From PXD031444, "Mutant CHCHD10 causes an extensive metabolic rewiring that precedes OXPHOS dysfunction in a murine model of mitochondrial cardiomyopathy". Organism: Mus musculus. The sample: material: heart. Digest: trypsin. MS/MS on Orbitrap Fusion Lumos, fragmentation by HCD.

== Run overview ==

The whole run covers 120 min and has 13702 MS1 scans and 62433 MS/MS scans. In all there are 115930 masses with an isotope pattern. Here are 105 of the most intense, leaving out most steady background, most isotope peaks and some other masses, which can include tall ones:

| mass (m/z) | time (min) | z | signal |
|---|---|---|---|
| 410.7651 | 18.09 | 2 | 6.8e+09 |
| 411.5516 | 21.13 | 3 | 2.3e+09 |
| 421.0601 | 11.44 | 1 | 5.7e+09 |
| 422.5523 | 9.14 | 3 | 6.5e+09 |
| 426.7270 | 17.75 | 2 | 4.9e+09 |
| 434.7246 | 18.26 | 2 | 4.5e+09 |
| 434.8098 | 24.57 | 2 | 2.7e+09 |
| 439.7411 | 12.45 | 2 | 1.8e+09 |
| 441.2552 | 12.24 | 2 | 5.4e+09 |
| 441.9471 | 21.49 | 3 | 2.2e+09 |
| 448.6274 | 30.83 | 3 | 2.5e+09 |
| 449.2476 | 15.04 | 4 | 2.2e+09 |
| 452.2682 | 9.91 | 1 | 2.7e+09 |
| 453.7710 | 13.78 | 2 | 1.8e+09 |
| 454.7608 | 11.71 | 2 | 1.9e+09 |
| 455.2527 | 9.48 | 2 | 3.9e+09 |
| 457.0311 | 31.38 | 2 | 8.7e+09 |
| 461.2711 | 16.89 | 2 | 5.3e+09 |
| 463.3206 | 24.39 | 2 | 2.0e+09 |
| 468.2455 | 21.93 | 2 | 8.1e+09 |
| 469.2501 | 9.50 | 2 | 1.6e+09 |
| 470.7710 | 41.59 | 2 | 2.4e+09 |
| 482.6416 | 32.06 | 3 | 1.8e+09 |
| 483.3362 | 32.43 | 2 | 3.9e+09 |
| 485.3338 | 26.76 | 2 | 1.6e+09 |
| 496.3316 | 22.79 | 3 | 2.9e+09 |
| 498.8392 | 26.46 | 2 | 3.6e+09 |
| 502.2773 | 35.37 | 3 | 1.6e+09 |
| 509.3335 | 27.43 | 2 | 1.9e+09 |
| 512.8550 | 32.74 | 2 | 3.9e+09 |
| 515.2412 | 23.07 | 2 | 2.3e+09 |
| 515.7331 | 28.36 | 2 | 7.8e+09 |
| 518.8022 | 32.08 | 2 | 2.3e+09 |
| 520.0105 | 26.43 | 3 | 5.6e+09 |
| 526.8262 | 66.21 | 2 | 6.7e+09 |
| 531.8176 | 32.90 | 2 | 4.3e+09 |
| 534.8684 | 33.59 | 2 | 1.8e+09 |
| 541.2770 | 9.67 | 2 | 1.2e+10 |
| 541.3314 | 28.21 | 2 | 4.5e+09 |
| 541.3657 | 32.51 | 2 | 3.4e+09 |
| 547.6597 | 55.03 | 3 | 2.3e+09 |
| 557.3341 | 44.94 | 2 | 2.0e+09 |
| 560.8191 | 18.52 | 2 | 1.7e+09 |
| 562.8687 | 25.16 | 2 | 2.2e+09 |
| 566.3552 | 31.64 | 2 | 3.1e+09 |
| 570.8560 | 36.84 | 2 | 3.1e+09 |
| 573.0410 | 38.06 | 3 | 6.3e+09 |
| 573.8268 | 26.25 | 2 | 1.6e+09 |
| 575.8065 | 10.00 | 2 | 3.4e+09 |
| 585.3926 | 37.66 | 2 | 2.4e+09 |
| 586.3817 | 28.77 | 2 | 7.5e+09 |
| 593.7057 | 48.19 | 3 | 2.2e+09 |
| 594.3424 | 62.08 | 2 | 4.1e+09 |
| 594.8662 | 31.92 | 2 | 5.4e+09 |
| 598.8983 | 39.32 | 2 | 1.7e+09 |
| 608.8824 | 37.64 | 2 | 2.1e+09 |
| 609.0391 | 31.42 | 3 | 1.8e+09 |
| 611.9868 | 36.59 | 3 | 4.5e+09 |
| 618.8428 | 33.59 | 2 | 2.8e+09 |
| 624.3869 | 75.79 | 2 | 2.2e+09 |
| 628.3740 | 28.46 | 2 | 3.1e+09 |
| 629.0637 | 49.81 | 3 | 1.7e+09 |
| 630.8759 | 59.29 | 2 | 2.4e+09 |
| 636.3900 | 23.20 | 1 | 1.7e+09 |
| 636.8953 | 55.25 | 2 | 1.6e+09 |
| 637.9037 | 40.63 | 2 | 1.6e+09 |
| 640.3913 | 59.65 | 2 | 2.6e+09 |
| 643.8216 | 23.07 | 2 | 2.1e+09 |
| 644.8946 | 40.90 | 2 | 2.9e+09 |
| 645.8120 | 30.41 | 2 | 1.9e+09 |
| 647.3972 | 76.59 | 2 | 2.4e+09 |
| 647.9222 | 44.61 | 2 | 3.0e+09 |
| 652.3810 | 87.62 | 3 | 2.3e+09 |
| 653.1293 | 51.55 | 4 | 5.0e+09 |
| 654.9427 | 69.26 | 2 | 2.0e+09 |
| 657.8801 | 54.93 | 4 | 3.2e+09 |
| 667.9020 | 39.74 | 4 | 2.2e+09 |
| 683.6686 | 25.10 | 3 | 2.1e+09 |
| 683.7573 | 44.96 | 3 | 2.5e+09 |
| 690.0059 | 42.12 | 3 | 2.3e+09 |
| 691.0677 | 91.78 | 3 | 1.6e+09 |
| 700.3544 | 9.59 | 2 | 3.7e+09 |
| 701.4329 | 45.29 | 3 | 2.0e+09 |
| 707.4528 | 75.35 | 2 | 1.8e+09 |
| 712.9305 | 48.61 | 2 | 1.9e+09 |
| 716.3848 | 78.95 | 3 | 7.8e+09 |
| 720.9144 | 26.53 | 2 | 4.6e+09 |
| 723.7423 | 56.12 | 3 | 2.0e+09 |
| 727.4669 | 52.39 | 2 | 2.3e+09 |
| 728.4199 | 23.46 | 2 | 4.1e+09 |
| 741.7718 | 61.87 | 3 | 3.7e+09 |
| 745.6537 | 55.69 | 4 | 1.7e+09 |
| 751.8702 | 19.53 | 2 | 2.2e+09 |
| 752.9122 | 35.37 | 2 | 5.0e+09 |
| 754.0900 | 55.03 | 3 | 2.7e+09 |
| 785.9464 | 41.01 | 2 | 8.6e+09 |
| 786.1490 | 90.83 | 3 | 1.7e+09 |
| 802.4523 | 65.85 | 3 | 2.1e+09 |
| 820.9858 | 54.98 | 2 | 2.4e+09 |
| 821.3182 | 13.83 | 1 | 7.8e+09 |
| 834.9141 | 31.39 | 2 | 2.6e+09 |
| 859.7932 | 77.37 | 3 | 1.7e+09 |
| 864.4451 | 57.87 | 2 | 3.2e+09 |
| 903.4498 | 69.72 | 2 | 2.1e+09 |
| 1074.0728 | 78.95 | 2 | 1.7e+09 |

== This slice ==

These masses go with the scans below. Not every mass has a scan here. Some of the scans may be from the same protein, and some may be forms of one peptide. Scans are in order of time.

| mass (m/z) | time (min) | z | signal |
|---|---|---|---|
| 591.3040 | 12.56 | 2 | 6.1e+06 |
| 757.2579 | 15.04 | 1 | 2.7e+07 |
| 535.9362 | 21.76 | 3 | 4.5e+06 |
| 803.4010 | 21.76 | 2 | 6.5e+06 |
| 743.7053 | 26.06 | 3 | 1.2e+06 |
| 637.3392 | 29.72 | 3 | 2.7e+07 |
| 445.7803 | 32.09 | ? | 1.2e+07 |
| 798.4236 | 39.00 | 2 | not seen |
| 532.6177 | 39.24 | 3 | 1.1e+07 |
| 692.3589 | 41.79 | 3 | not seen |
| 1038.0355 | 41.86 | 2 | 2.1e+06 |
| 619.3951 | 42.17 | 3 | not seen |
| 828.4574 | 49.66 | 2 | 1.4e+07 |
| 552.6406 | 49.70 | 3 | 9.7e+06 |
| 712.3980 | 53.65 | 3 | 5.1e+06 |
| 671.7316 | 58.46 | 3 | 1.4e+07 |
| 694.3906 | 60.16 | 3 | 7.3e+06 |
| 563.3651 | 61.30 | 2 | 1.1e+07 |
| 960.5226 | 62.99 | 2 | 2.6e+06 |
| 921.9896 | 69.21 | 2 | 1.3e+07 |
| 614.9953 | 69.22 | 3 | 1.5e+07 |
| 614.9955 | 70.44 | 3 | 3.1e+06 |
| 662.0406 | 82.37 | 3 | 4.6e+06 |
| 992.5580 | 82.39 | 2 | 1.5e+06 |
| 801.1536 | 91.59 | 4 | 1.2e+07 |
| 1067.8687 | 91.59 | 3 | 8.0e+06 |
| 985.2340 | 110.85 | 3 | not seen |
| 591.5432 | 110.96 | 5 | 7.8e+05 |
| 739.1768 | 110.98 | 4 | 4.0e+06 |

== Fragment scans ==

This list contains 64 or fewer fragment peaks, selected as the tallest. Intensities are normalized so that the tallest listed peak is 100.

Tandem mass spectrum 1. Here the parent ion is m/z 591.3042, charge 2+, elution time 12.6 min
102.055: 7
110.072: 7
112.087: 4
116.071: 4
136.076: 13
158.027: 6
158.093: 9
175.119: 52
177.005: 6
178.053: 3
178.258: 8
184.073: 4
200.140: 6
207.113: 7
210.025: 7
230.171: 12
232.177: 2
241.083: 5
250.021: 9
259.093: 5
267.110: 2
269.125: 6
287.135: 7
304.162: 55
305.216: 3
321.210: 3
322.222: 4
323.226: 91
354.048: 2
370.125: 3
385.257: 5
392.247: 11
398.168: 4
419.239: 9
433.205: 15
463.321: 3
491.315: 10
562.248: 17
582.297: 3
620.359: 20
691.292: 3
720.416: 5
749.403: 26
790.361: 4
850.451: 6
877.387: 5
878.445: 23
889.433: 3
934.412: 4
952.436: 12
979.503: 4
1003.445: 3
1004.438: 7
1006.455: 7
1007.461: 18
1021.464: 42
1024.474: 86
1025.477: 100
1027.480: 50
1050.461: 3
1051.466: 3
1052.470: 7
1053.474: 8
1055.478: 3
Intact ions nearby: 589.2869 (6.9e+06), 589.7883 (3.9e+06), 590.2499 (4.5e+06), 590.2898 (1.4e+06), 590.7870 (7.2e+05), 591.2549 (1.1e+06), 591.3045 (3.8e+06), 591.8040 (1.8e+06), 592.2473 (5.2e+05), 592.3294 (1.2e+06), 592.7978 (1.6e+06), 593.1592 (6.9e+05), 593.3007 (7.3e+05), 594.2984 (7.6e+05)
What it could be:
1) [+304.2071]-SVEEEER (confidence 99%)
From: Ribosome-binding protein 1 (Rrbp1, Q99PL5)
Ions assigned: imm E at 102.055; imm R-NH3 at 112.087; y(1)-NH3+ at 158.093; y(1)+ at 175.119; y(2)-NH3+ at 287.135; y(2)+ at 304.162; cleaved tag at 305.216; b(1)+ at 392.247; y(3)+ at 433.205; a(2)+ at 463.321; b(2)+ at 491.315; y(4)+ at 562.248; precursor-H2O++ at 582.297; b(3)+ at 620.359; y(5)+ at 691.292; b(4)+ at 749.403; y(6)+ at 790.361; a(5)+ at 850.451; b(5)+ at 878.445

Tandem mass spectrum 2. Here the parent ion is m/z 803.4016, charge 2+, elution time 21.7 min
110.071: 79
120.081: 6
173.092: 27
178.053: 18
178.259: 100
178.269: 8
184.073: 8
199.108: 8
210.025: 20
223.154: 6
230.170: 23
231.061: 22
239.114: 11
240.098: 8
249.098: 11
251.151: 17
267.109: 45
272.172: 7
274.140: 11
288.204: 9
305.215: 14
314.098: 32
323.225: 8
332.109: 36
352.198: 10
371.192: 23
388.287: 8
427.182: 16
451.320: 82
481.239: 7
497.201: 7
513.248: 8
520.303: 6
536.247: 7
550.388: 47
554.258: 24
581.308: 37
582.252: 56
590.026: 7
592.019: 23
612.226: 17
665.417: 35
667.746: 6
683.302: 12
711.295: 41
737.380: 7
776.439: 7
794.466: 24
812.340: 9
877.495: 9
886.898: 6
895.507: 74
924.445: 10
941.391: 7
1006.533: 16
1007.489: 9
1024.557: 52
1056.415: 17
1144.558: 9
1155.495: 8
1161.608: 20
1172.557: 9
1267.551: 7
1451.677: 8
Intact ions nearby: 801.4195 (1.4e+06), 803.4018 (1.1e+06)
What it could be:
1) DDTLHETEDVK[+304.2071] (confidence 99%)
From: Cytochrome b-c1 complex subunit 7 (Uqcrb, Q9D855)
Ions assigned: imm H at 110.071; LH-CO internal at 223.154; b(2)+ at 231.061; HE-CO internal at 239.114; HE-H2O internal at 249.098; LH internal at 251.151; HE internal at 267.109; cleaved tag at 305.215; b(3)-H2O+ at 314.098; b(3)+ at 332.109; TLH internal at 352.198; b(4)-H2O+ at 427.182; y(1)+ at 451.320; TLHE internal at 481.239; HETE internal at 497.201; y(2)+ at 550.388; a(5)+ at 554.258; y(7)++ at 581.308; b(5)+ at 582.252; y(3)+ at 665.417; a(6)+ at 683.302; b(6)+ at 711.295; y(10)-NH3++ at 737.380; y(4)+ at 794.466; b(7)+ at 812.340; y(5)-H2O+ at 877.495; y(5)+ at 895.507; b(8)+ at 941.391; y(6)-H2O+ at 1006.533; y(6)+ at 1024.557; b(9)+ at 1056.415; y(7)+ at 1161.608

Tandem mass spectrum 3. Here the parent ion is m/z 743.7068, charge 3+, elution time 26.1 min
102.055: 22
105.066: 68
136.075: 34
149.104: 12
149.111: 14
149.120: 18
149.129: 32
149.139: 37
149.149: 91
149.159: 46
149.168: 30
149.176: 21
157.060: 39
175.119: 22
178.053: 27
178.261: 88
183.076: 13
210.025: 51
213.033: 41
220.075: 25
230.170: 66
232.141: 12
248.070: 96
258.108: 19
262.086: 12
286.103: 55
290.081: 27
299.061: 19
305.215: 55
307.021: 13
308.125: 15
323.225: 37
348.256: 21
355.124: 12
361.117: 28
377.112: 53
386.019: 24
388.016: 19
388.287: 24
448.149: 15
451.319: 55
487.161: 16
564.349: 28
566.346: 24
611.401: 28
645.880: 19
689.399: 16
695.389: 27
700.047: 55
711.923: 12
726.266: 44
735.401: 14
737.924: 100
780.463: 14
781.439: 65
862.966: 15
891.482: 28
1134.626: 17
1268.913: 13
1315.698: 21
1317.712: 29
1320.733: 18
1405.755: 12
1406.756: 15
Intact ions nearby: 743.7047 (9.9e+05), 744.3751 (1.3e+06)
What it could be:
1) SC[+57.0215]EAGYSPSYK[+304.2071]EDK[+304.2071] (confidence 99%)
From: Cathepsin B (Ctsb, P10605)
Ions assigned: imm E at 102.055; imm Y at 136.075; a(2)+ at 220.075; b(2)+ at 248.070; EAG internal at 258.108; cleaved tag at 305.215; GYS internal at 308.125; C[+57.0215]EA internal at 361.117; b(3)+ at 377.112; b(4)+ at 448.149; y(1)+ at 451.319; b(5)-H2O+ at 487.161; y(4)++ at 564.349; y(2)+ at 566.346; y(5)++ at 645.880; y(6)++ at 689.399; y(3)+ at 695.389; y(7)++ at 737.924; PSYK[+304.2071] internal at 780.463; y(8)++ at 781.439; y(9)++ at 862.966; y(10)++ at 891.482

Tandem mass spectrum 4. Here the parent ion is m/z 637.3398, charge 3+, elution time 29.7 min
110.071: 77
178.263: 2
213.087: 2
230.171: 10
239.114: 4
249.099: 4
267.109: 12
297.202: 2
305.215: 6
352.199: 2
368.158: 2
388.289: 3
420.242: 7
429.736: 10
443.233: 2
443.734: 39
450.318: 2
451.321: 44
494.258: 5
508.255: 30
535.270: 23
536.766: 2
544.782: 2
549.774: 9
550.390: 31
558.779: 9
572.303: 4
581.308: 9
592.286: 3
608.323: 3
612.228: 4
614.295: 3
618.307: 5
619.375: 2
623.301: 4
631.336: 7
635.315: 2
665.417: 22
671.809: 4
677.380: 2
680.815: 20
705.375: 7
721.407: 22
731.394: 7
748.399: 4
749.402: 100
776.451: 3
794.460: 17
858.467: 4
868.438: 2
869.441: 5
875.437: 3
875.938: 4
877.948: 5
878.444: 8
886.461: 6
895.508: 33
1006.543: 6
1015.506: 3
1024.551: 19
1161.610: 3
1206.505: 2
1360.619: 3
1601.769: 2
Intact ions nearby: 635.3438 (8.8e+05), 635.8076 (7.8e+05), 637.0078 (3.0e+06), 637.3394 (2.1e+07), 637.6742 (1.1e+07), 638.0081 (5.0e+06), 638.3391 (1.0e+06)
Relative to scan 2, the neutral mass is about 304.21 Da heavier. Shared peaks include that scan's y(1)+, y(2)+, y(3)+, y(4)+, y(5)+, y(6)+, y(7)+ and y(7)++. Moved by the same mass: that scan's b(2)+ to 535.270, b(5)+ to 886.461, b(6)+ to 1015.506, b(9)+ to 1360.619.
What it could be:
1) [+304.2071]-DDTLHETEDVK[+304.2071] (confidence 99%)
From: Cytochrome b-c1 complex subunit 7 (Uqcrb, Q9D855)
Ions assigned: imm H at 110.071; HE-CO internal at 239.114; HE-H2O internal at 249.099; HE internal at 267.109; cleaved tag at 305.215; TLH internal at 352.199; HET internal at 368.158; b(1)+ at 420.242; b(5)++ at 443.734; y(1)+ at 451.321; b(6)++ at 508.255; b(2)+ at 535.270; b(7)-H2O++ at 549.774; y(2)+ at 550.390; b(7)++ at 558.779; y(7)-H2O++ at 572.303; y(7)++ at 581.308; a(3)+ at 608.323; b(8)-H2O++ at 614.295; b(3)-H2O+ at 618.307; b(8)++ at 623.301; precursor-H2O+++ at 631.336; y(3)+ at 665.417; b(9)-H2O++ at 671.809; b(9)++ at 680.815; a(4)+ at 721.407; b(4)-H2O+ at 731.394; b(4)+ at 749.402; y(4)-H2O+ at 776.451; y(4)+ at 794.460; a(5)+ at 858.467; b(5)+ at 886.461; y(5)+ at 895.508; y(6)-H2O+ at 1006.543; b(6)+ at 1015.506; y(6)+ at 1024.551; y(7)+ at 1161.610; b(9)+ at 1360.619

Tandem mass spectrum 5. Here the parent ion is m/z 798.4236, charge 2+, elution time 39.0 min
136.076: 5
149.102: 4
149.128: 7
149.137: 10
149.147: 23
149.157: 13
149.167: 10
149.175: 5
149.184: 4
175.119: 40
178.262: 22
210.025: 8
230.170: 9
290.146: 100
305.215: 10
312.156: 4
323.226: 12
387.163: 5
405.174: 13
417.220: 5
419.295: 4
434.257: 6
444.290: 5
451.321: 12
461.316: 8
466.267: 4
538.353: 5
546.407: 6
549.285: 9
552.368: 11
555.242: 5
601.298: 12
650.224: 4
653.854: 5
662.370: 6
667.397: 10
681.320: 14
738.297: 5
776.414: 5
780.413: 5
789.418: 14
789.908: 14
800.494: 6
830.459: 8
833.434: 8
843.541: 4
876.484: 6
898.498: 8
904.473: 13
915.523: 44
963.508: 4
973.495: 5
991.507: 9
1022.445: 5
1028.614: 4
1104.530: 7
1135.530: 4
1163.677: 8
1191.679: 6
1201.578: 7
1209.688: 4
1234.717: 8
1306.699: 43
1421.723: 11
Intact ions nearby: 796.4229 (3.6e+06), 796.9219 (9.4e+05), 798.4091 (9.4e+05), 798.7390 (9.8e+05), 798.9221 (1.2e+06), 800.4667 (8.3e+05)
What it could be:
1) [+304.2071]-RLPEDLYN[+0.9840]DR (confidence 99%)
From: Cytochrome b-c1 complex subunit 7 (Uqcrb, Q9D855)
Ions assigned: imm Y at 136.076; y(1)+ at 175.119; y(2)+ at 290.146; cleaved tag at 305.215; y(3)-H2O+ at 387.163; y(3)+ at 405.174; b(1)+ at 461.316; a(2)+ at 546.407; b(8)++ at 653.854; y(5)+ at 681.320; precursor-H2O++ at 789.418; precursor-NH3++ at 789.908; b(4)+ at 800.494; b(5)-NH3+ at 898.498; b(5)+ at 915.523; y(8)+ at 1022.445; b(6)+ at 1028.614; y(9)+ at 1135.530; a(7)+ at 1163.677; b(7)+ at 1191.679; b(8)+ at 1306.699; b(9)+ at 1421.723

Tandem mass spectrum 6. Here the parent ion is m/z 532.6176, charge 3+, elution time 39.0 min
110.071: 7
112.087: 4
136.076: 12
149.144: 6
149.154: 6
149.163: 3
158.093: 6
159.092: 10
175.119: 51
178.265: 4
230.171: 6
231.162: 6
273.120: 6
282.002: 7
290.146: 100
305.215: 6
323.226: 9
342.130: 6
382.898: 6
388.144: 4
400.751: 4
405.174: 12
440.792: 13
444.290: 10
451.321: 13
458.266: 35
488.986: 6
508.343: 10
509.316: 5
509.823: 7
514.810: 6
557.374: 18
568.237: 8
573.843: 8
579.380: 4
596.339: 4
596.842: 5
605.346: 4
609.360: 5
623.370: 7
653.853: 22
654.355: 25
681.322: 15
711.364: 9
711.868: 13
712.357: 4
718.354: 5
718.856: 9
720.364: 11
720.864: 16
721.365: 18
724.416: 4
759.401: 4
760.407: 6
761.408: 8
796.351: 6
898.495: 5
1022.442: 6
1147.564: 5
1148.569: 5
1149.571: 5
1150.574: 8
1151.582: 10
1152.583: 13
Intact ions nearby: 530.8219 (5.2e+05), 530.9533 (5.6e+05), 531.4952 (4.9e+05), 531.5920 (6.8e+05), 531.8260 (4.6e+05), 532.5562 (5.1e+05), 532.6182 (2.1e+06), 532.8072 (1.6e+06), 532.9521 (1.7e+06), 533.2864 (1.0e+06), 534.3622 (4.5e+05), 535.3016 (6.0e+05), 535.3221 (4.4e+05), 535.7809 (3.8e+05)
Same neutral mass as scan 5, at another charge and at about the same time. Recurring here: scan 5's b(8)++, y(1)+, y(2)+, y(3)+, y(5)+ and y(8)+.
What it could be:
1) [+304.2071]-RLPEDLYN[+0.9840]DR (confidence 99%)
From: Cytochrome b-c1 complex subunit 7 (Uqcrb, Q9D855)
Ions assigned: imm R-NH3 at 112.087; imm Y at 136.076; y(1)-NH3+ at 158.093; y(1)+ at 175.119; b(1)++ at 231.162; y(2)-NH3+ at 273.120; y(2)+ at 290.146; cleaved tag at 305.215; PED internal at 342.130; y(3)-NH3+ at 388.144; b(4)++ at 400.751; y(3)+ at 405.174; b(5)++ at 458.266; b(6)++ at 514.810; b(2)-NH3+ at 557.374; y(4)+ at 568.237; b(7)++ at 596.339; b(7)++ isotope at 596.842; b(8)++ at 653.853; b(8)++ isotope at 654.355; y(5)+ at 681.322; b(9)++ at 711.364; b(9)++ isotope at 711.868; y(6)+ at 796.351; b(5)-NH3+ at 898.495; y(8)+ at 1022.442

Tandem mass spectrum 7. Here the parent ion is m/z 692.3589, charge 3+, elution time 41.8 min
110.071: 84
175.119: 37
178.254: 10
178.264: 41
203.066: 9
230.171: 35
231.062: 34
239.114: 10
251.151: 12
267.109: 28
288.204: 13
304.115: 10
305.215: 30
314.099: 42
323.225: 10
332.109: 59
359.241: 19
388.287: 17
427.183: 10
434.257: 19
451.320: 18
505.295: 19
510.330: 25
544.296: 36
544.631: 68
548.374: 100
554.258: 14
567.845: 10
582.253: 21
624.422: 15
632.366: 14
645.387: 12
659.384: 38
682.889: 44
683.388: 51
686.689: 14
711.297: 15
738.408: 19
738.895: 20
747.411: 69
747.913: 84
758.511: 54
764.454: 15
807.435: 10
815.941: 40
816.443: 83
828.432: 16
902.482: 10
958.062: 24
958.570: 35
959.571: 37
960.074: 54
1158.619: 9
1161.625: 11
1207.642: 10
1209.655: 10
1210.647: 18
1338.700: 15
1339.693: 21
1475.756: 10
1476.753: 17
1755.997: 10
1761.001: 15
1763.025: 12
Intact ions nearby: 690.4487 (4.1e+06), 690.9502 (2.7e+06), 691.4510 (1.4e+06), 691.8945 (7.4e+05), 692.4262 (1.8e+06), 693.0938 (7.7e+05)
Compared with scan 2, the neutral mass is about 469.27 Da heavier. Shared peaks include that scan's b(2)+, b(3)+, b(5)+ and b(6)+. Shifted by that mass, divided by the ion's charge: that scan's y(7)++ to 815.941 (y(11)++ here).
What it could be:
1) DDTLHETEDVK[+304.2071]EAIR (confidence 99%)
From: Cytochrome b-c1 complex subunit 7 (Uqcrb, Q9D855)
Ions assigned: imm H at 110.071; y(1)+ at 175.119; a(2)+ at 203.066; b(2)+ at 231.062; y(2)+ at 288.204; a(3)+ at 304.115; cleaved tag at 305.215; b(3)-H2O+ at 314.099; b(3)+ at 332.109; y(3)+ at 359.241; b(4)-H2O+ at 427.183; y(6)++ at 510.330; a(5)+ at 554.258; y(7)++ at 567.845; b(5)+ at 582.253; y(8)++ at 632.366; y(9)++ at 682.889; y(9)++ isotope at 683.388; precursor-NH3+++ at 686.689; b(6)+ at 711.297; y(10)-H2O++ at 738.408; y(10)-NH3++ at 738.895; y(10)++ at 747.411; y(10)++ isotope at 747.913; y(11)-NH3++ at 807.435; y(11)++ at 815.941

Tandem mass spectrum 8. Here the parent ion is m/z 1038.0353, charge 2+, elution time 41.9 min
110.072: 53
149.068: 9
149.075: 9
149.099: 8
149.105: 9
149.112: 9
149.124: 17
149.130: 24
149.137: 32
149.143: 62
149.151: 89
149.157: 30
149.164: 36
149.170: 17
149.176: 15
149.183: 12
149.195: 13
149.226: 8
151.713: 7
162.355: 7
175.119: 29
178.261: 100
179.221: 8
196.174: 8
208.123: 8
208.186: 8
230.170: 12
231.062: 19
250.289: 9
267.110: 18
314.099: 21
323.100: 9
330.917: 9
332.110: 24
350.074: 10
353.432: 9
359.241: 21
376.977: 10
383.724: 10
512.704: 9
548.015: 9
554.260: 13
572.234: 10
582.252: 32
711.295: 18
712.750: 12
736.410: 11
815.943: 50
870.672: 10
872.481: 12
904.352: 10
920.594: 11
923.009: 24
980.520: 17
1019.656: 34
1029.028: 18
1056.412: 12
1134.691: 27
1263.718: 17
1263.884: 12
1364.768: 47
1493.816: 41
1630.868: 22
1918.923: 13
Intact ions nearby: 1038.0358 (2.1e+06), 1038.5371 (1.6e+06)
The same neutral mass as scan 7, in a different charge state and at about the same time. Shared peaks include that scan's b(2)+, b(3)+, b(5)+, b(6)+, y(1)+, y(3)+ and y(11)++.
What it could be:
1) DDTLHETEDVK[+304.2071]EAIR (confidence 99%)
From: Cytochrome b-c1 complex subunit 7 (Uqcrb, Q9D855)
Ions assigned: imm H at 110.072; y(1)+ at 175.119; b(2)+ at 231.062; HE internal at 267.110; b(3)-H2O+ at 314.099; b(3)+ at 332.110; y(3)+ at 359.241; a(5)+ at 554.260; b(5)+ at 582.252; b(6)+ at 711.295; y(11)++ at 815.943; y(12)++ at 872.481; y(5)+ at 920.594; y(13)++ at 923.009; y(14)++ at 980.520; y(6)+ at 1019.656; precursor-H2O++ at 1029.028; b(9)+ at 1056.412; y(7)+ at 1134.691; y(8)+ at 1263.718; y(9)+ at 1364.768; y(10)+ at 1493.816; y(11)+ at 1630.868

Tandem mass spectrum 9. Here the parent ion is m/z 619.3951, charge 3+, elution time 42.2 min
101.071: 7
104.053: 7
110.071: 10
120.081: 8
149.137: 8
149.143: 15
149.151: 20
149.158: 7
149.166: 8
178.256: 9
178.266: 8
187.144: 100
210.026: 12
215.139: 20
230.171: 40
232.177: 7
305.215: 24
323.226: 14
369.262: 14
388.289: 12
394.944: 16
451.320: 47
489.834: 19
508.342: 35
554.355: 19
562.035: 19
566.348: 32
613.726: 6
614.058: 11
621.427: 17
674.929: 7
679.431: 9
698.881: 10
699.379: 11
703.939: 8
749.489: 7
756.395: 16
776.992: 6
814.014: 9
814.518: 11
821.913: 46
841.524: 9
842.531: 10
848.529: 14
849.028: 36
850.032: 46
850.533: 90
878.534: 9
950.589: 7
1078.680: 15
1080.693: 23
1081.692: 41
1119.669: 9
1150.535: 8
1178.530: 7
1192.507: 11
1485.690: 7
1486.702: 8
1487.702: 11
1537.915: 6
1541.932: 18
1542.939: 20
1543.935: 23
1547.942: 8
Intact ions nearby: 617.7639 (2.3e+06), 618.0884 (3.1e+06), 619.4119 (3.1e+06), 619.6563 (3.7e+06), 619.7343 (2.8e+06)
What it could be:
1) [+304.2071]-K[+304.2071]LQEQLGK[+304.2071] (confidence 90%)
From: Ribosome-binding protein 1 (Rrbp1, Q99PL5)
Ions assigned: imm Q at 101.071; cleaved tag at 305.215; b(1)++ at 369.262; y(1)+ at 451.320; b(3)++ at 489.834; y(2)+ at 508.342; b(4)++ at 554.355; precursor-NH3+++ at 613.726; precursor-NH3+++ isotope at 614.058; y(3)+ at 621.427; b(6)++ at 674.929; y(4)+ at 749.489; y(5)+ at 878.534; y(7)+ at 1119.669

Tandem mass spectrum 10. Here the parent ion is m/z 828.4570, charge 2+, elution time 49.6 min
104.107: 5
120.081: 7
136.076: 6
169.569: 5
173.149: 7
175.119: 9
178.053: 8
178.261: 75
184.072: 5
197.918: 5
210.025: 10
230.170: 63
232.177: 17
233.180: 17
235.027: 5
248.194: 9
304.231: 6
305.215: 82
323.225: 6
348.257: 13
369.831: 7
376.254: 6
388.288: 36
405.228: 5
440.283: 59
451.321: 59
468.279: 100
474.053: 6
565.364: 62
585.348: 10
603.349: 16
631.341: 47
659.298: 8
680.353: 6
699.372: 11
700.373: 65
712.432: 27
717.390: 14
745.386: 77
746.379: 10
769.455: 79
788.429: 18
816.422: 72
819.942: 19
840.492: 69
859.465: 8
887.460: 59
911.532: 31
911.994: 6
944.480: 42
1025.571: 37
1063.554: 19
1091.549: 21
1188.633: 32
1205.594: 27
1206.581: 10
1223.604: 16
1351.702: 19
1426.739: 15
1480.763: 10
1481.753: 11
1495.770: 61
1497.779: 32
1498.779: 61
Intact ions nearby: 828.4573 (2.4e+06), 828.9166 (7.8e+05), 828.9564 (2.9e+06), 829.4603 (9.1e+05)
What it could be:
1) [+304.2071]-YYNAAGFNK[+304.2071] (confidence 99%)
From: Cytochrome b-c1 complex subunit 7 (Uqcrb, Q9D855)
Ions assigned: imm F at 120.081; imm Y at 136.076; cleaved tag at 305.215; a(1)+ at 440.283; y(1)+ at 451.321; b(1)+ at 468.279; y(2)+ at 565.364; a(2)+ at 603.349; b(2)+ at 631.341; y(3)+ at 712.432; a(3)+ at 717.390; b(3)+ at 745.386; y(4)+ at 769.455; a(4)+ at 788.429; b(4)+ at 816.422; precursor-NH3++ at 819.942; y(5)+ at 840.492; a(5)+ at 859.465; b(5)+ at 887.460; y(6)+ at 911.532; b(6)+ at 944.480; y(7)+ at 1025.571; a(7)+ at 1063.554; b(7)+ at 1091.549; y(8)+ at 1188.633; b(8)+ at 1205.594

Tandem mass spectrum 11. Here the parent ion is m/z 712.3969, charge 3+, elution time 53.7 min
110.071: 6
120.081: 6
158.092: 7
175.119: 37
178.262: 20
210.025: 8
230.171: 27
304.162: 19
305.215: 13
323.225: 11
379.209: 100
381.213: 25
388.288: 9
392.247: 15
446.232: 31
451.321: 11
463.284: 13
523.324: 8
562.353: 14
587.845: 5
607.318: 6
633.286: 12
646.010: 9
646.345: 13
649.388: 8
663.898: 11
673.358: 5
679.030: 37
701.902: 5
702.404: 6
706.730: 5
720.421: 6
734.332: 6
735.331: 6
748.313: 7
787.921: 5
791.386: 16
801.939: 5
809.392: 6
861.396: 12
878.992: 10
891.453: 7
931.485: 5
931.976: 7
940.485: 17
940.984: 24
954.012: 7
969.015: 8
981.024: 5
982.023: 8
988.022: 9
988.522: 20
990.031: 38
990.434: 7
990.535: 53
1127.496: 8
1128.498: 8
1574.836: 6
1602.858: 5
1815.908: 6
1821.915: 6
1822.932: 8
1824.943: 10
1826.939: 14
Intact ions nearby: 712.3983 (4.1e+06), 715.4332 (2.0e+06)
What it could be:
1) [+304.2071]-SAVSASSK[+304.2071]W[+15.9949]LDGFR (confidence 90%)
From: Cytochrome b-c1 complex subunit 7 (Uqcrb, Q9D855)
Ions assigned: imm F at 120.081; y(1)-NH3+ at 158.092; y(1)+ at 175.119; y(5)++ at 304.162; cleaved tag at 305.215; y(3)+ at 379.209; b(1)+ at 392.247; b(2)+ at 463.284; b(3)+ at 562.353; y(5)+ at 607.318; b(4)+ at 649.388; b(8)++ at 663.898; b(5)-H2O+ at 702.404; b(5)+ at 720.421; y(6)-H2O+ at 791.386; y(6)+ at 809.392; b(11)++ at 878.992

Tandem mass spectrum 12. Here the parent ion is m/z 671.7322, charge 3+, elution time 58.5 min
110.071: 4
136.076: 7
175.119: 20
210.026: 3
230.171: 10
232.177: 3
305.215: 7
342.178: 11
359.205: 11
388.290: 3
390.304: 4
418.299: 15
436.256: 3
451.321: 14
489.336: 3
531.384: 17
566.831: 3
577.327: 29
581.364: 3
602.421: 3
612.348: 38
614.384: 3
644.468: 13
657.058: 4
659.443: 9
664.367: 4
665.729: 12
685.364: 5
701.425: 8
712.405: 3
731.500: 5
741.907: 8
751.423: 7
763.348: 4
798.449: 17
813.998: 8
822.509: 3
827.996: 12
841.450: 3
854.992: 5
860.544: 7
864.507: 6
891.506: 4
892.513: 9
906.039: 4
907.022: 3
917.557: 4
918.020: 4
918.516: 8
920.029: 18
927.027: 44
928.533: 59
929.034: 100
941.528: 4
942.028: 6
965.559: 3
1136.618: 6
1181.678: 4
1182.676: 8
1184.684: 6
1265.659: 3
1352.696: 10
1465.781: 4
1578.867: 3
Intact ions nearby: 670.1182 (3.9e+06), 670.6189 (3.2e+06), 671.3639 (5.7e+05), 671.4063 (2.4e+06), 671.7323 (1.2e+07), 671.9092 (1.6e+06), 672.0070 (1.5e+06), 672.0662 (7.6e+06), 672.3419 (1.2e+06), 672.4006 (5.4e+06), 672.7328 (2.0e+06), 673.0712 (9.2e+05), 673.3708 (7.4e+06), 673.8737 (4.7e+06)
What it could be:
1) [+304.2071]-LLISEGNTLRPGVPSR (confidence 99%)
From: Immunoglobulin kappa variable 17-121 (Igkv17-121, A0A0G2JFA8)
Ions assigned: y(1)+ at 175.119; cleaved tag at 305.215; y(3)-NH3+ at 342.178; y(3)+ at 359.205; a(1)+ at 390.304; b(1)+ at 418.299; b(2)+ at 531.384; y(11)++ at 577.327; y(6)+ at 612.348; b(3)+ at 644.468; precursor-H2O+++ at 665.729; y(13)++ at 685.364; b(10)++ at 701.425; b(4)+ at 731.500; y(14)++ at 741.907; y(7)-NH3+ at 751.423; y(15)++ at 798.449; b(13)++ at 827.996; b(5)+ at 860.544; y(8)-NH3+ at 864.507; b(6)+ at 917.557; y(9)-NH3+ at 965.559; y(11)-NH3+ at 1136.618; y(12)-NH3+ at 1265.659; y(13)-NH3+ at 1352.696; y(14)-NH3+ at 1465.781; y(15)-NH3+ at 1578.867

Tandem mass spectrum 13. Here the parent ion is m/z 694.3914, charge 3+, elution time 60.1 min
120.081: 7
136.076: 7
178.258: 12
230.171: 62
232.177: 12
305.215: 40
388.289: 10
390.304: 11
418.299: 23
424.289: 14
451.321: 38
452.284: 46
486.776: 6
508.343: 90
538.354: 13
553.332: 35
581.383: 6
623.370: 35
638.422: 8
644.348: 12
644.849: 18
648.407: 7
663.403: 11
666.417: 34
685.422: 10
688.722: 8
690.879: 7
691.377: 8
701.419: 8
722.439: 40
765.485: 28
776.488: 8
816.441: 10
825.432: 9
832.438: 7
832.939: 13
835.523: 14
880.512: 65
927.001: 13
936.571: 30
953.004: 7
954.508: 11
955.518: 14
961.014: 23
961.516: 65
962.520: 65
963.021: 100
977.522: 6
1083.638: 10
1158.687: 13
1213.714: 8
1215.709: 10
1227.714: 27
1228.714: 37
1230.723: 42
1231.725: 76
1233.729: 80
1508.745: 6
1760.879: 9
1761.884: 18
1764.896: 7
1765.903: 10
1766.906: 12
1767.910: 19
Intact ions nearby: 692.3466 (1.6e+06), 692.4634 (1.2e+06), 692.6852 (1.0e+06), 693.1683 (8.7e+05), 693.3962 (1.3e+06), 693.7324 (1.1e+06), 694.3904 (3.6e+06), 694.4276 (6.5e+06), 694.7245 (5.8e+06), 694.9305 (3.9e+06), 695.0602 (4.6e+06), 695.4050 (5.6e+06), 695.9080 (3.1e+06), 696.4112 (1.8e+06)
What it could be:
1) [+304.2071]-IGSTIFGERDYSK[+304.2071] (confidence 90%)
From: Pyridoxal phosphate homeostasis protein (Plpbp, Q9Z2Y8)
Ions assigned: imm F at 120.081; imm Y at 136.076; cleaved tag at 305.215; a(1)+ at 390.304; b(1)+ at 418.299; y(1)+ at 451.321; y(5)++ at 486.776; y(2)+ at 538.354; b(4)+ at 663.403; precursor-NH3+++ at 688.722; b(10)++ at 690.879; b(10)++ isotope at 691.377; y(3)+ at 701.419; b(5)+ at 776.488; y(4)+ at 816.441; y(12)++ at 832.438; y(12)++ isotope at 832.939; y(5)-NH3+ at 955.518
Looks chimeric with: [+304.2071]-FTIVDGK[+304.2071] [z=2] - y(2)+ at 508.343; b(2)+ at 553.332; y(3)+ at 623.370; b(3)+ at 666.417; y(4)+ at 722.439; b(4)+ at 765.485; y(5)+ at 835.523; b(5)+ at 880.512; y(6)+ at 936.571

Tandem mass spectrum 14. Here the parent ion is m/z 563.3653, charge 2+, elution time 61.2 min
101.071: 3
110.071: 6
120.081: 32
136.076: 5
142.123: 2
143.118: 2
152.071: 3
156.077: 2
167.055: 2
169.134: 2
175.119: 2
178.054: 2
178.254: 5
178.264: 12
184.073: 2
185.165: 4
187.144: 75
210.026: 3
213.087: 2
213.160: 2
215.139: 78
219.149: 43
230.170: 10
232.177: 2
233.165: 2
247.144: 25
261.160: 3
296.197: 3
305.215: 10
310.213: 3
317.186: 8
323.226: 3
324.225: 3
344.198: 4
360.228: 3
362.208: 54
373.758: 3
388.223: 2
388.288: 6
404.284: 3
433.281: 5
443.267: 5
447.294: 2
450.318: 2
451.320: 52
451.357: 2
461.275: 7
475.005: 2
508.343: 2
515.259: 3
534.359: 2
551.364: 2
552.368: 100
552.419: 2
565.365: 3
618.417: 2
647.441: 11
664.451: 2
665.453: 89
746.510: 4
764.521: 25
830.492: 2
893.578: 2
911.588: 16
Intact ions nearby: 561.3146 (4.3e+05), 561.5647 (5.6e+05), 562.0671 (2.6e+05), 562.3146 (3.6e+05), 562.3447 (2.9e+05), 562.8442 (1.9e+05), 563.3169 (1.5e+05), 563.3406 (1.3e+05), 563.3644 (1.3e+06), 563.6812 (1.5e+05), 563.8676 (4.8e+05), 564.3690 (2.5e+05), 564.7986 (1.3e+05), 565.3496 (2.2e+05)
What it could be:
1) TIFVLTK[+304.2071] (confidence 98%)
From: Dynamin-like GTPase OPA1, mitochondrial (Opa1, P58281) (or a close relative)
Ions assigned: imm F at 120.081; VL-CO internal at 185.165; a(2)+ at 187.144; VL internal at 213.160; b(2)+ at 215.139; FV-CO internal at 219.149; IF-CO internal at 233.165; FV internal at 247.144; IF internal at 261.160; cleaved tag at 305.215; b(3)-H2O+ at 344.198; IFV internal at 360.228; b(3)+ at 362.208; y(4)-H2O++ at 373.758; a(4)+ at 433.281; b(4)-H2O+ at 443.267; y(5)-H2O++ at 447.294; y(1)+ at 451.320; b(4)+ at 461.275; y(2)-H2O+ at 534.359; y(2)+ at 552.368; y(3)-H2O+ at 647.441; y(3)+ at 665.453; y(4)-H2O+ at 746.510; y(4)+ at 764.521; y(5)-H2O+ at 893.578; y(5)+ at 911.588

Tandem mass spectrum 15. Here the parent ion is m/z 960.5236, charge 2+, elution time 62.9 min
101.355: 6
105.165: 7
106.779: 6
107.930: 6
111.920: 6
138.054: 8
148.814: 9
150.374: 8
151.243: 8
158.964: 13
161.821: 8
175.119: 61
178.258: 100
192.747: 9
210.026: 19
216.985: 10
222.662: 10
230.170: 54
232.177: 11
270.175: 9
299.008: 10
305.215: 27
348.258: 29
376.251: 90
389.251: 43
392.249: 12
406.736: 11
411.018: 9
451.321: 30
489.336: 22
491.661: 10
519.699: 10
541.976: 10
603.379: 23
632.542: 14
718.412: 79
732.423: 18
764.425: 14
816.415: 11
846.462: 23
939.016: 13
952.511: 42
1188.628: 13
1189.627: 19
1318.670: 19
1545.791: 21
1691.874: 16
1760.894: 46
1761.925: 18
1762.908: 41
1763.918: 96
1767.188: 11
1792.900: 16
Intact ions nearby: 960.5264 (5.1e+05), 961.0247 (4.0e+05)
What it could be:
1) [+304.2071]-ALNENLQDTVETIR (confidence 99%)
From: Protein mono-ADP-ribosyltransferase PARP4 (Parp4, E9PYK3)
Ions assigned: y(1)+ at 175.119; cleaved tag at 305.215; a(1)+ at 348.258; b(1)+ at 376.251; y(3)+ at 389.251; b(2)+ at 489.336; b(3)+ at 603.379; y(6)+ at 718.412; b(4)+ at 732.423; y(7)-NH3+ at 816.415; b(5)+ at 846.462; y(10)+ at 1188.628; y(10)+ isotope at 1189.627

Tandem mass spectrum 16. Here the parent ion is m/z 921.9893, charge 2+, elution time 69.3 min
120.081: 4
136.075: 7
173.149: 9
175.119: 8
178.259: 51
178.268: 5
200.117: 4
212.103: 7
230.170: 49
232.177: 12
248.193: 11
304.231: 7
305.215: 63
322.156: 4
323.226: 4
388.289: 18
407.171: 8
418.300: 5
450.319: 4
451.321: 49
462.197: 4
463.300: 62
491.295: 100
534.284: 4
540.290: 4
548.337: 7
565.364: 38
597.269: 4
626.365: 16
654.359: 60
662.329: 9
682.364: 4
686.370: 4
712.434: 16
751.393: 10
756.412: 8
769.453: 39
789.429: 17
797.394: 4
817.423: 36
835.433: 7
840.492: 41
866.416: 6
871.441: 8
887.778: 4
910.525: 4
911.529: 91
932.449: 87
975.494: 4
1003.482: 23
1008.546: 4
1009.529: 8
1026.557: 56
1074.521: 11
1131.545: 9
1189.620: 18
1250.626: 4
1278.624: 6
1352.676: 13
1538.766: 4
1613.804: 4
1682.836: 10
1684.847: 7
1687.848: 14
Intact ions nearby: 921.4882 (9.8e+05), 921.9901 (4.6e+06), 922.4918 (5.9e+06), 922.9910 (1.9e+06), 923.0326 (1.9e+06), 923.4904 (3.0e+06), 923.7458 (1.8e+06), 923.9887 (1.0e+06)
Compared with scan 10, this peptide measures about 187.06 Da heavier. Recurring here: scan 10's y(1)+, y(2)+, y(3)+, y(4)+, y(5)+ and y(6)+. Moved by the same mass: that scan's b(3)+ to 932.449 (b(4)+ here), b(4)+ to 1003.482 (b(5)+ here), b(5)+ to 1074.521 (b(6)+ here), b(6)+ to 1131.545 (b(7)+ here), b(7)+ to 1278.624 (b(8)+ here).
What it could be:
1) [+304.2071]-WYYN[+0.9840]AAGFNK[+304.2071] (confidence 99%)
From: Cytochrome b-c1 complex subunit 7 (Uqcrb, Q9D855)
Ions assigned: imm F at 120.081; imm Y at 136.075; cleaved tag at 305.215; y(1)+ at 451.321; a(1)+ at 463.300; b(1)+ at 491.295; y(2)-NH3+ at 548.337; y(2)+ at 565.364; a(2)+ at 626.365; b(2)+ at 654.359; y(3)+ at 712.434; y(4)+ at 769.453; a(3)+ at 789.429; b(3)+ at 817.423; y(5)+ at 840.492; y(6)+ at 911.529; b(4)+ at 932.449; a(5)+ at 975.494; b(5)+ at 1003.482; y(7)-NH3+ at 1009.529; y(7)+ at 1026.557; b(6)+ at 1074.521; b(7)+ at 1131.545; y(8)+ at 1189.620; a(8)+ at 1250.626; b(8)+ at 1278.624; y(9)+ at 1352.676

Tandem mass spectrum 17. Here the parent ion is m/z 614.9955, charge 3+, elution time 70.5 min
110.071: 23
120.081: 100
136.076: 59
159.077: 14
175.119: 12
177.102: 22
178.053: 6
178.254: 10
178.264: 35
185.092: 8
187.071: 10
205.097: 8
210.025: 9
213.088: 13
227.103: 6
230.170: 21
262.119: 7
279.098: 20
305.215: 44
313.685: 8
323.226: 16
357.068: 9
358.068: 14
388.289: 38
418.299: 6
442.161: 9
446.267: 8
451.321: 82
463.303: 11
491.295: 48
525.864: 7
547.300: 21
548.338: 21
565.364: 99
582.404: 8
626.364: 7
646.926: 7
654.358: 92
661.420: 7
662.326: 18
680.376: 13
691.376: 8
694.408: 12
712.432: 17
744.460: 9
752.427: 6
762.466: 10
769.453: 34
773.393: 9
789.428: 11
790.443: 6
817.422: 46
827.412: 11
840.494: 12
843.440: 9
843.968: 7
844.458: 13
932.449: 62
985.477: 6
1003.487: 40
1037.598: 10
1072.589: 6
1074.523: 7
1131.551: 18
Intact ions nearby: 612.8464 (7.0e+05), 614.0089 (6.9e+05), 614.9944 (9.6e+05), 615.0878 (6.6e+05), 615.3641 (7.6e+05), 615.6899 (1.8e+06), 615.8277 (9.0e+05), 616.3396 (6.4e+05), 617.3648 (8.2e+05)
The same neutral mass as scan 16, at another charge. Shared peaks include that scan's b(5)+, b(6)+, b(7)+, y(1)+, y(2)+, y(3)+, y(4)+ and y(5)+.
What it could be:
1) [+304.2071]-WYYN[+0.9840]AAGFNK[+304.2071] (confidence 99%)
From: Cytochrome b-c1 complex subunit 7 (Uqcrb, Q9D855)
Ions assigned: imm F at 120.081; imm Y at 136.076; N[+0.9840]A-CO internal at 159.077; GF-CO internal at 177.102; N[+0.9840]A internal at 187.071; GF internal at 205.097; FN internal at 262.119; YN[+0.9840] internal at 279.098; cleaved tag at 305.215; YYN[+0.9840] internal at 442.161; y(1)+ at 451.321; a(1)+ at 463.303; b(1)+ at 491.295; y(2)-NH3+ at 548.338; y(2)+ at 565.364; a(2)+ at 626.364; b(2)+ at 654.358; y(3)+ at 712.432; y(4)-NH3+ at 752.427; y(4)+ at 769.453; a(3)+ at 789.428; b(3)+ at 817.422; y(5)+ at 840.494; b(4)+ at 932.449; b(5)-H2O+ at 985.477; b(5)+ at 1003.487; b(6)+ at 1074.523; b(7)+ at 1131.551

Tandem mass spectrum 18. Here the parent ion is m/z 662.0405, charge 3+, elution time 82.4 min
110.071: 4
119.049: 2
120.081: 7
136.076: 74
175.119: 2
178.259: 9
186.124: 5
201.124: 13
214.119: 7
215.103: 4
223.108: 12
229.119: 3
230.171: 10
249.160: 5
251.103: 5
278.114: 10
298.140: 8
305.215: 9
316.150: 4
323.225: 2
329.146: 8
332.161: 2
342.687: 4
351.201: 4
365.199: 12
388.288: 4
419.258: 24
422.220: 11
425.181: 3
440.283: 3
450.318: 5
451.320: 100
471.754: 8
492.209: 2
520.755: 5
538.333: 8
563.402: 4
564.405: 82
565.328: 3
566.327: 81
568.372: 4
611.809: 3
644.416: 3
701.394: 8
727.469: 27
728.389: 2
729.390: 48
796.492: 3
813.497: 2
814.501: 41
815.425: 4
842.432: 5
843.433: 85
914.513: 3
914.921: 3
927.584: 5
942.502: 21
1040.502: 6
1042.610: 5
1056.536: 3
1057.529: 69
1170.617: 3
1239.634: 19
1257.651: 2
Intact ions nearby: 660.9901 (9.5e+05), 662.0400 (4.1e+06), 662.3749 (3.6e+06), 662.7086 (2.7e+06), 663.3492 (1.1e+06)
What it could be:
1) [+304.2071]-NFYNVDISYLK[+304.2071] (confidence 99%)
From: Cathepsin B (Ctsb, P10605)
Ions assigned: imm F at 120.081; imm Y at 136.076; NV-CO internal at 186.124; IS internal at 201.124; NV internal at 214.119; VD internal at 215.103; SY-CO internal at 223.108; DI internal at 229.119; SY internal at 251.103; YN internal at 278.114; DIS-H2O internal at 298.140; cleaved tag at 305.215; DIS internal at 316.150; NVD internal at 329.146; b(1)+ at 419.258; FYN internal at 425.181; y(1)+ at 451.320; YNVD internal at 492.209; a(2)+ at 538.333; y(2)+ at 564.405; b(2)+ at 566.327; a(3)+ at 701.394; y(3)+ at 727.469; b(3)+ at 729.390; y(4)-H2O+ at 796.492; y(4)+ at 814.501; b(4)+ at 843.433; a(5)+ at 914.513; y(5)+ at 927.584; b(5)+ at 942.502; b(6)-NH3+ at 1040.502; y(6)+ at 1042.610; b(6)+ at 1057.529; b(7)+ at 1170.617; b(8)-H2O+ at 1239.634; b(8)+ at 1257.651

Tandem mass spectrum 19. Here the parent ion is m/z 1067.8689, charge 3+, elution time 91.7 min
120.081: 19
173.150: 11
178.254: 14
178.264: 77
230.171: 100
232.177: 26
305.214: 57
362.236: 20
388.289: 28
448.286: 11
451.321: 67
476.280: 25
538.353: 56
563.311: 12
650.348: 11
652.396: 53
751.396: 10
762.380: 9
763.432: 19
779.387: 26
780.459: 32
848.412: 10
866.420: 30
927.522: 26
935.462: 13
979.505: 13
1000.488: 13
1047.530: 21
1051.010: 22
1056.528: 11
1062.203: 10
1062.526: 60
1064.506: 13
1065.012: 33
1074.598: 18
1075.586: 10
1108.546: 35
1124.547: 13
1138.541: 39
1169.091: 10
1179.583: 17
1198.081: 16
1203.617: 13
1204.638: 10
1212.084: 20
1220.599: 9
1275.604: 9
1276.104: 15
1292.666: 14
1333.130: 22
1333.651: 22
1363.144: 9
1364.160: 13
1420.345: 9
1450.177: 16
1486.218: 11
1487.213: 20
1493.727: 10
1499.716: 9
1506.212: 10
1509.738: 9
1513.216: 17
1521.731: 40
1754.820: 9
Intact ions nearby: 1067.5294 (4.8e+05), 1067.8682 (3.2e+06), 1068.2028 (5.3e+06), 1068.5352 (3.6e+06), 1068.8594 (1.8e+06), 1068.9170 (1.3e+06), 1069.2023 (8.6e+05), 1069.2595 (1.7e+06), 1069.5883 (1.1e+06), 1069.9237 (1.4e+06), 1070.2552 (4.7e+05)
What it could be:
1) [+304.2071]-GNSSESIEAIREYEEEFFQNSK[+304.2071] (confidence 99%)
From: Dynamin-like GTPase OPA1, mitochondrial (Opa1, P58281)
Ions assigned: imm F at 120.081; cleaved tag at 305.214; b(1)+ at 362.236; a(2)+ at 448.286; y(1)+ at 451.321; b(2)+ at 476.280; y(2)+ at 538.353; b(3)+ at 563.311; b(4)+ at 650.348; y(3)+ at 652.396; a(5)+ at 751.396; y(4)-NH3+ at 763.432; b(5)+ at 779.387; y(4)+ at 780.459; b(6)-H2O+ at 848.412; b(6)+ at 866.420; y(5)+ at 927.522; b(14)++ at 935.462; b(7)+ at 979.505; y(14)++ at 1047.530; b(16)++ at 1064.506; b(16)++ isotope at 1065.012; y(6)+ at 1074.598; b(8)+ at 1108.546; b(9)+ at 1179.583; b(19)++ at 1275.604; b(19)++ isotope at 1276.104; b(10)+ at 1292.666

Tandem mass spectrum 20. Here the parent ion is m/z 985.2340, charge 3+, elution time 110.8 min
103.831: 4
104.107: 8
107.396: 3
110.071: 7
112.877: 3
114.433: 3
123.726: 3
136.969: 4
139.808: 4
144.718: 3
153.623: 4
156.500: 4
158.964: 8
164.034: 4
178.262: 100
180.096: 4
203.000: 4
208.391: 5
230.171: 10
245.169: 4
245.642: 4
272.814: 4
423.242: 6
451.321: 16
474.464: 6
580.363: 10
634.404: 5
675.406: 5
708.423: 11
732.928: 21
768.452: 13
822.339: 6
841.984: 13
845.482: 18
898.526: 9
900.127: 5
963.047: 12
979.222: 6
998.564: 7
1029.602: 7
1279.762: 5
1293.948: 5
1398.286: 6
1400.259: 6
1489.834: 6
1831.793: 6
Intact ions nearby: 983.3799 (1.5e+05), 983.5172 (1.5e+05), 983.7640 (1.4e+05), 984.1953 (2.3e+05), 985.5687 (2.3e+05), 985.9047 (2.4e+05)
What it could be:
1) [+304.2071]-EIQEK[+304.2071]LDAFIEALHQEK[+304.2071] (confidence 99%)
From: Dynamin-like GTPase OPA1, mitochondrial (Opa1, P58281)
Ions assigned: imm H at 110.071; y(4)++ at 423.242; y(1)+ at 451.321; y(2)+ at 580.363; b(3)+ at 675.406; y(3)+ at 708.423; b(7)++ at 732.928; b(8)++ at 768.452; b(9)++ at 841.984; y(4)+ at 845.482; b(10)++ at 898.526; b(11)++ at 963.047; precursor-H2O+++ at 979.222; b(12)++ at 998.564; y(6)+ at 1029.602; y(10)+ at 1489.834

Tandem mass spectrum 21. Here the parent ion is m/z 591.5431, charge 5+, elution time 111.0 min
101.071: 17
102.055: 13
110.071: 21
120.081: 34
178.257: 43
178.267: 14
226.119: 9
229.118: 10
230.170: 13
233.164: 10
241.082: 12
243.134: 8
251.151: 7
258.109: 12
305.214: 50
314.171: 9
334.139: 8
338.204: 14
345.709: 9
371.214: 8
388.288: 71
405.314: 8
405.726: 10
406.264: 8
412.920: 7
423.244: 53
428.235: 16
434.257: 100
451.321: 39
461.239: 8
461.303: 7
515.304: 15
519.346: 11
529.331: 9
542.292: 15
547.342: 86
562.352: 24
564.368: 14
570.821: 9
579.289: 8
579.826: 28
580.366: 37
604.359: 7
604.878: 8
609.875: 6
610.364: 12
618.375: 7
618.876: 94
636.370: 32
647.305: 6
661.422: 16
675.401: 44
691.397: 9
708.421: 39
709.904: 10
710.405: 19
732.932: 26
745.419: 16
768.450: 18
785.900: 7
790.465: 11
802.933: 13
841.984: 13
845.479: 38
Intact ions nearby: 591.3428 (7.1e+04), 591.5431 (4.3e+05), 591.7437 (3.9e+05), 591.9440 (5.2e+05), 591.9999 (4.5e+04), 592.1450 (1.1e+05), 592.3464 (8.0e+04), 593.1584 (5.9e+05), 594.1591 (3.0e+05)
The same neutral mass as scan 20, at another charge and at about the same time. The peaks in common include scan 20's b(7)++, b(8)++, b(9)++, y(1)+, y(2)+, y(3)+, y(4)+ and y(4)++.
What it could be:
1) [+304.2071]-EIQEK[+304.2071]LDAFIEALHQEK[+304.2071] (confidence 99%)
From: Dynamin-like GTPase OPA1, mitochondrial (Opa1, P58281)
Ions assigned: imm Q at 101.071; imm E at 102.055; imm H at 110.071; imm F at 120.081; LD internal at 229.118; IE internal at 243.134; LH internal at 251.151; QE internal at 258.109; cleaved tag at 305.214; IEA internal at 314.171; DAF internal at 334.139; y(3)-H2O++ at 345.709; a(1)+ at 406.264; y(4)++ at 423.244; b(1)+ at 434.257; y(1)+ at 451.321; AFIE internal at 461.239; y(6)++ at 515.304; a(2)+ at 519.346; b(2)-H2O+ at 529.331; b(2)+ at 547.342; y(2)-H2O+ at 562.352; y(7)-H2O++ at 570.821; y(7)++ at 579.826; y(2)+ at 580.366; b(5)-H2O++ at 609.875; b(5)-NH3++ at 610.364; b(5)++ at 618.876; y(8)++ at 636.370; K[+304.2071]LD internal at 661.422; b(3)+ at 675.401; y(3)-NH3+ at 691.397; y(3)+ at 708.421; y(9)++ at 709.904; b(7)++ at 732.932; y(10)++ at 745.419; b(8)++ at 768.450; EK[+304.2071]LD internal at 790.465; y(11)++ at 802.933; b(9)++ at 841.984; y(4)+ at 845.479

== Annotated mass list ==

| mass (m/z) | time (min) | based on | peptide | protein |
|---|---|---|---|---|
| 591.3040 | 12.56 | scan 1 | [+304.2071]-SVEEEER | Rrbp1 |
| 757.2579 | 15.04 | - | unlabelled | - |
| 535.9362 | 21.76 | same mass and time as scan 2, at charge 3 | DDTLHETEDVK[+304.2071] | Uqcrb |
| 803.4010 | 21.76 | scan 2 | DDTLHETEDVK[+304.2071] | Uqcrb |
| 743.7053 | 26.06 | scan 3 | SC[+57.0215]EAGYSPSYK[+304.2071]EDK[+304.2071] | Ctsb |
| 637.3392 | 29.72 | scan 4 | [+304.2071]-DDTLHETEDVK[+304.2071] | Uqcrb |
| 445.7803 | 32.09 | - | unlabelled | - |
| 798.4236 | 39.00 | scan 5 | [+304.2071]-RLPEDLYN[+0.9840]DR | Uqcrb |
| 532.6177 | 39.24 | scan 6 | [+304.2071]-RLPEDLYN[+0.9840]DR | Uqcrb |
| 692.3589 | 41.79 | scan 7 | DDTLHETEDVK[+304.2071]EAIR | Uqcrb |
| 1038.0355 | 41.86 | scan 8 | DDTLHETEDVK[+304.2071]EAIR | Uqcrb |
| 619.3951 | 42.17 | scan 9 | [+304.2071]-K[+304.2071]LQEQLGK[+304.2071] | Rrbp1 |
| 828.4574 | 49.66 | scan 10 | [+304.2071]-YYNAAGFNK[+304.2071] | Uqcrb |
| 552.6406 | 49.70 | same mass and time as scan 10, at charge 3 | [+304.2071]-YYNAAGFNK[+304.2071] | Uqcrb |
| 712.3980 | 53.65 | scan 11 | [+304.2071]-SAVSASSK[+304.2071]W[+15.9949]LDGFR | Uqcrb |
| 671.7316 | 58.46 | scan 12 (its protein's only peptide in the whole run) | [+304.2071]-LLISEGNTLRPGVPSR | Igkv17-121 (rests on one peptide) |
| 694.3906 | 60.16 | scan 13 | [+304.2071]-IGSTIFGERDYSK[+304.2071] | Plpbp |
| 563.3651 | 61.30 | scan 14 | TIFVLTK[+304.2071] | Opa1 (or a close relative) |
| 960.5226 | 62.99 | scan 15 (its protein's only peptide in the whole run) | [+304.2071]-ALNENLQDTVETIR | Parp4 (rests on one peptide) |
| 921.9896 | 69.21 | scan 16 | [+304.2071]-WYYN[+0.9840]AAGFNK[+304.2071] | Uqcrb |
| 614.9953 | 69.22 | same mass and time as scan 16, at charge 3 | [+304.2071]-WYYN[+0.9840]AAGFNK[+304.2071] | Uqcrb |
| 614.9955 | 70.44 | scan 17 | [+304.2071]-WYYN[+0.9840]AAGFNK[+304.2071] | Uqcrb |
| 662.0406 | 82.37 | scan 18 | [+304.2071]-NFYNVDISYLK[+304.2071] | Ctsb |
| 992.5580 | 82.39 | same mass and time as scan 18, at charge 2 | [+304.2071]-NFYNVDISYLK[+304.2071] | Ctsb |
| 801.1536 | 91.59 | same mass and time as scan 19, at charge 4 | [+304.2071]-GNSSESIEAIREYEEEFFQNSK[+304.2071] | Opa1 |
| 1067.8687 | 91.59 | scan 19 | [+304.2071]-GNSSESIEAIREYEEEFFQNSK[+304.2071] | Opa1 |
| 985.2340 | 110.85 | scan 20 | [+304.2071]-EIQEK[+304.2071]LDAFIEALHQEK[+304.2071] | Opa1 |
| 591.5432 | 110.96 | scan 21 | [+304.2071]-EIQEK[+304.2071]LDAFIEALHQEK[+304.2071] | Opa1 |
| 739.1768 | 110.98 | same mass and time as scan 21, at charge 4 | [+304.2071]-EIQEK[+304.2071]LDAFIEALHQEK[+304.2071] | Opa1 |

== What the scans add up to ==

- Scans 1 and 9: 2 peptides of Ribosome-binding protein 1 (Rrbp1, Q99PL5). These scans cover residues 1347-1353 and 1585-1592 of its 1605 residues.
- Scans 2, 4, 5, 6, 7, 8, 10, 11, 16 and 17: 6 peptides of Cytochrome b-c1 complex subunit 7 (Uqcrb, Q9D855). These scans cover residues 5-18, 20-29 and 35-59 of its 111 residues.
- Scans 3 and 18: 2 peptides of Cathepsin B (Ctsb, P10605). These scans cover residues 46-56 and 210-223 of its 339 residues.
- Scans 14, 19, 20 and 21: 3 peptides of Dynamin-like GTPase OPA1, mitochondrial (Opa1, P58281). These scans cover residues 462-468, 506-527 and 944-960 of its 960 residues. 1 of the peptides could also come from a close relative.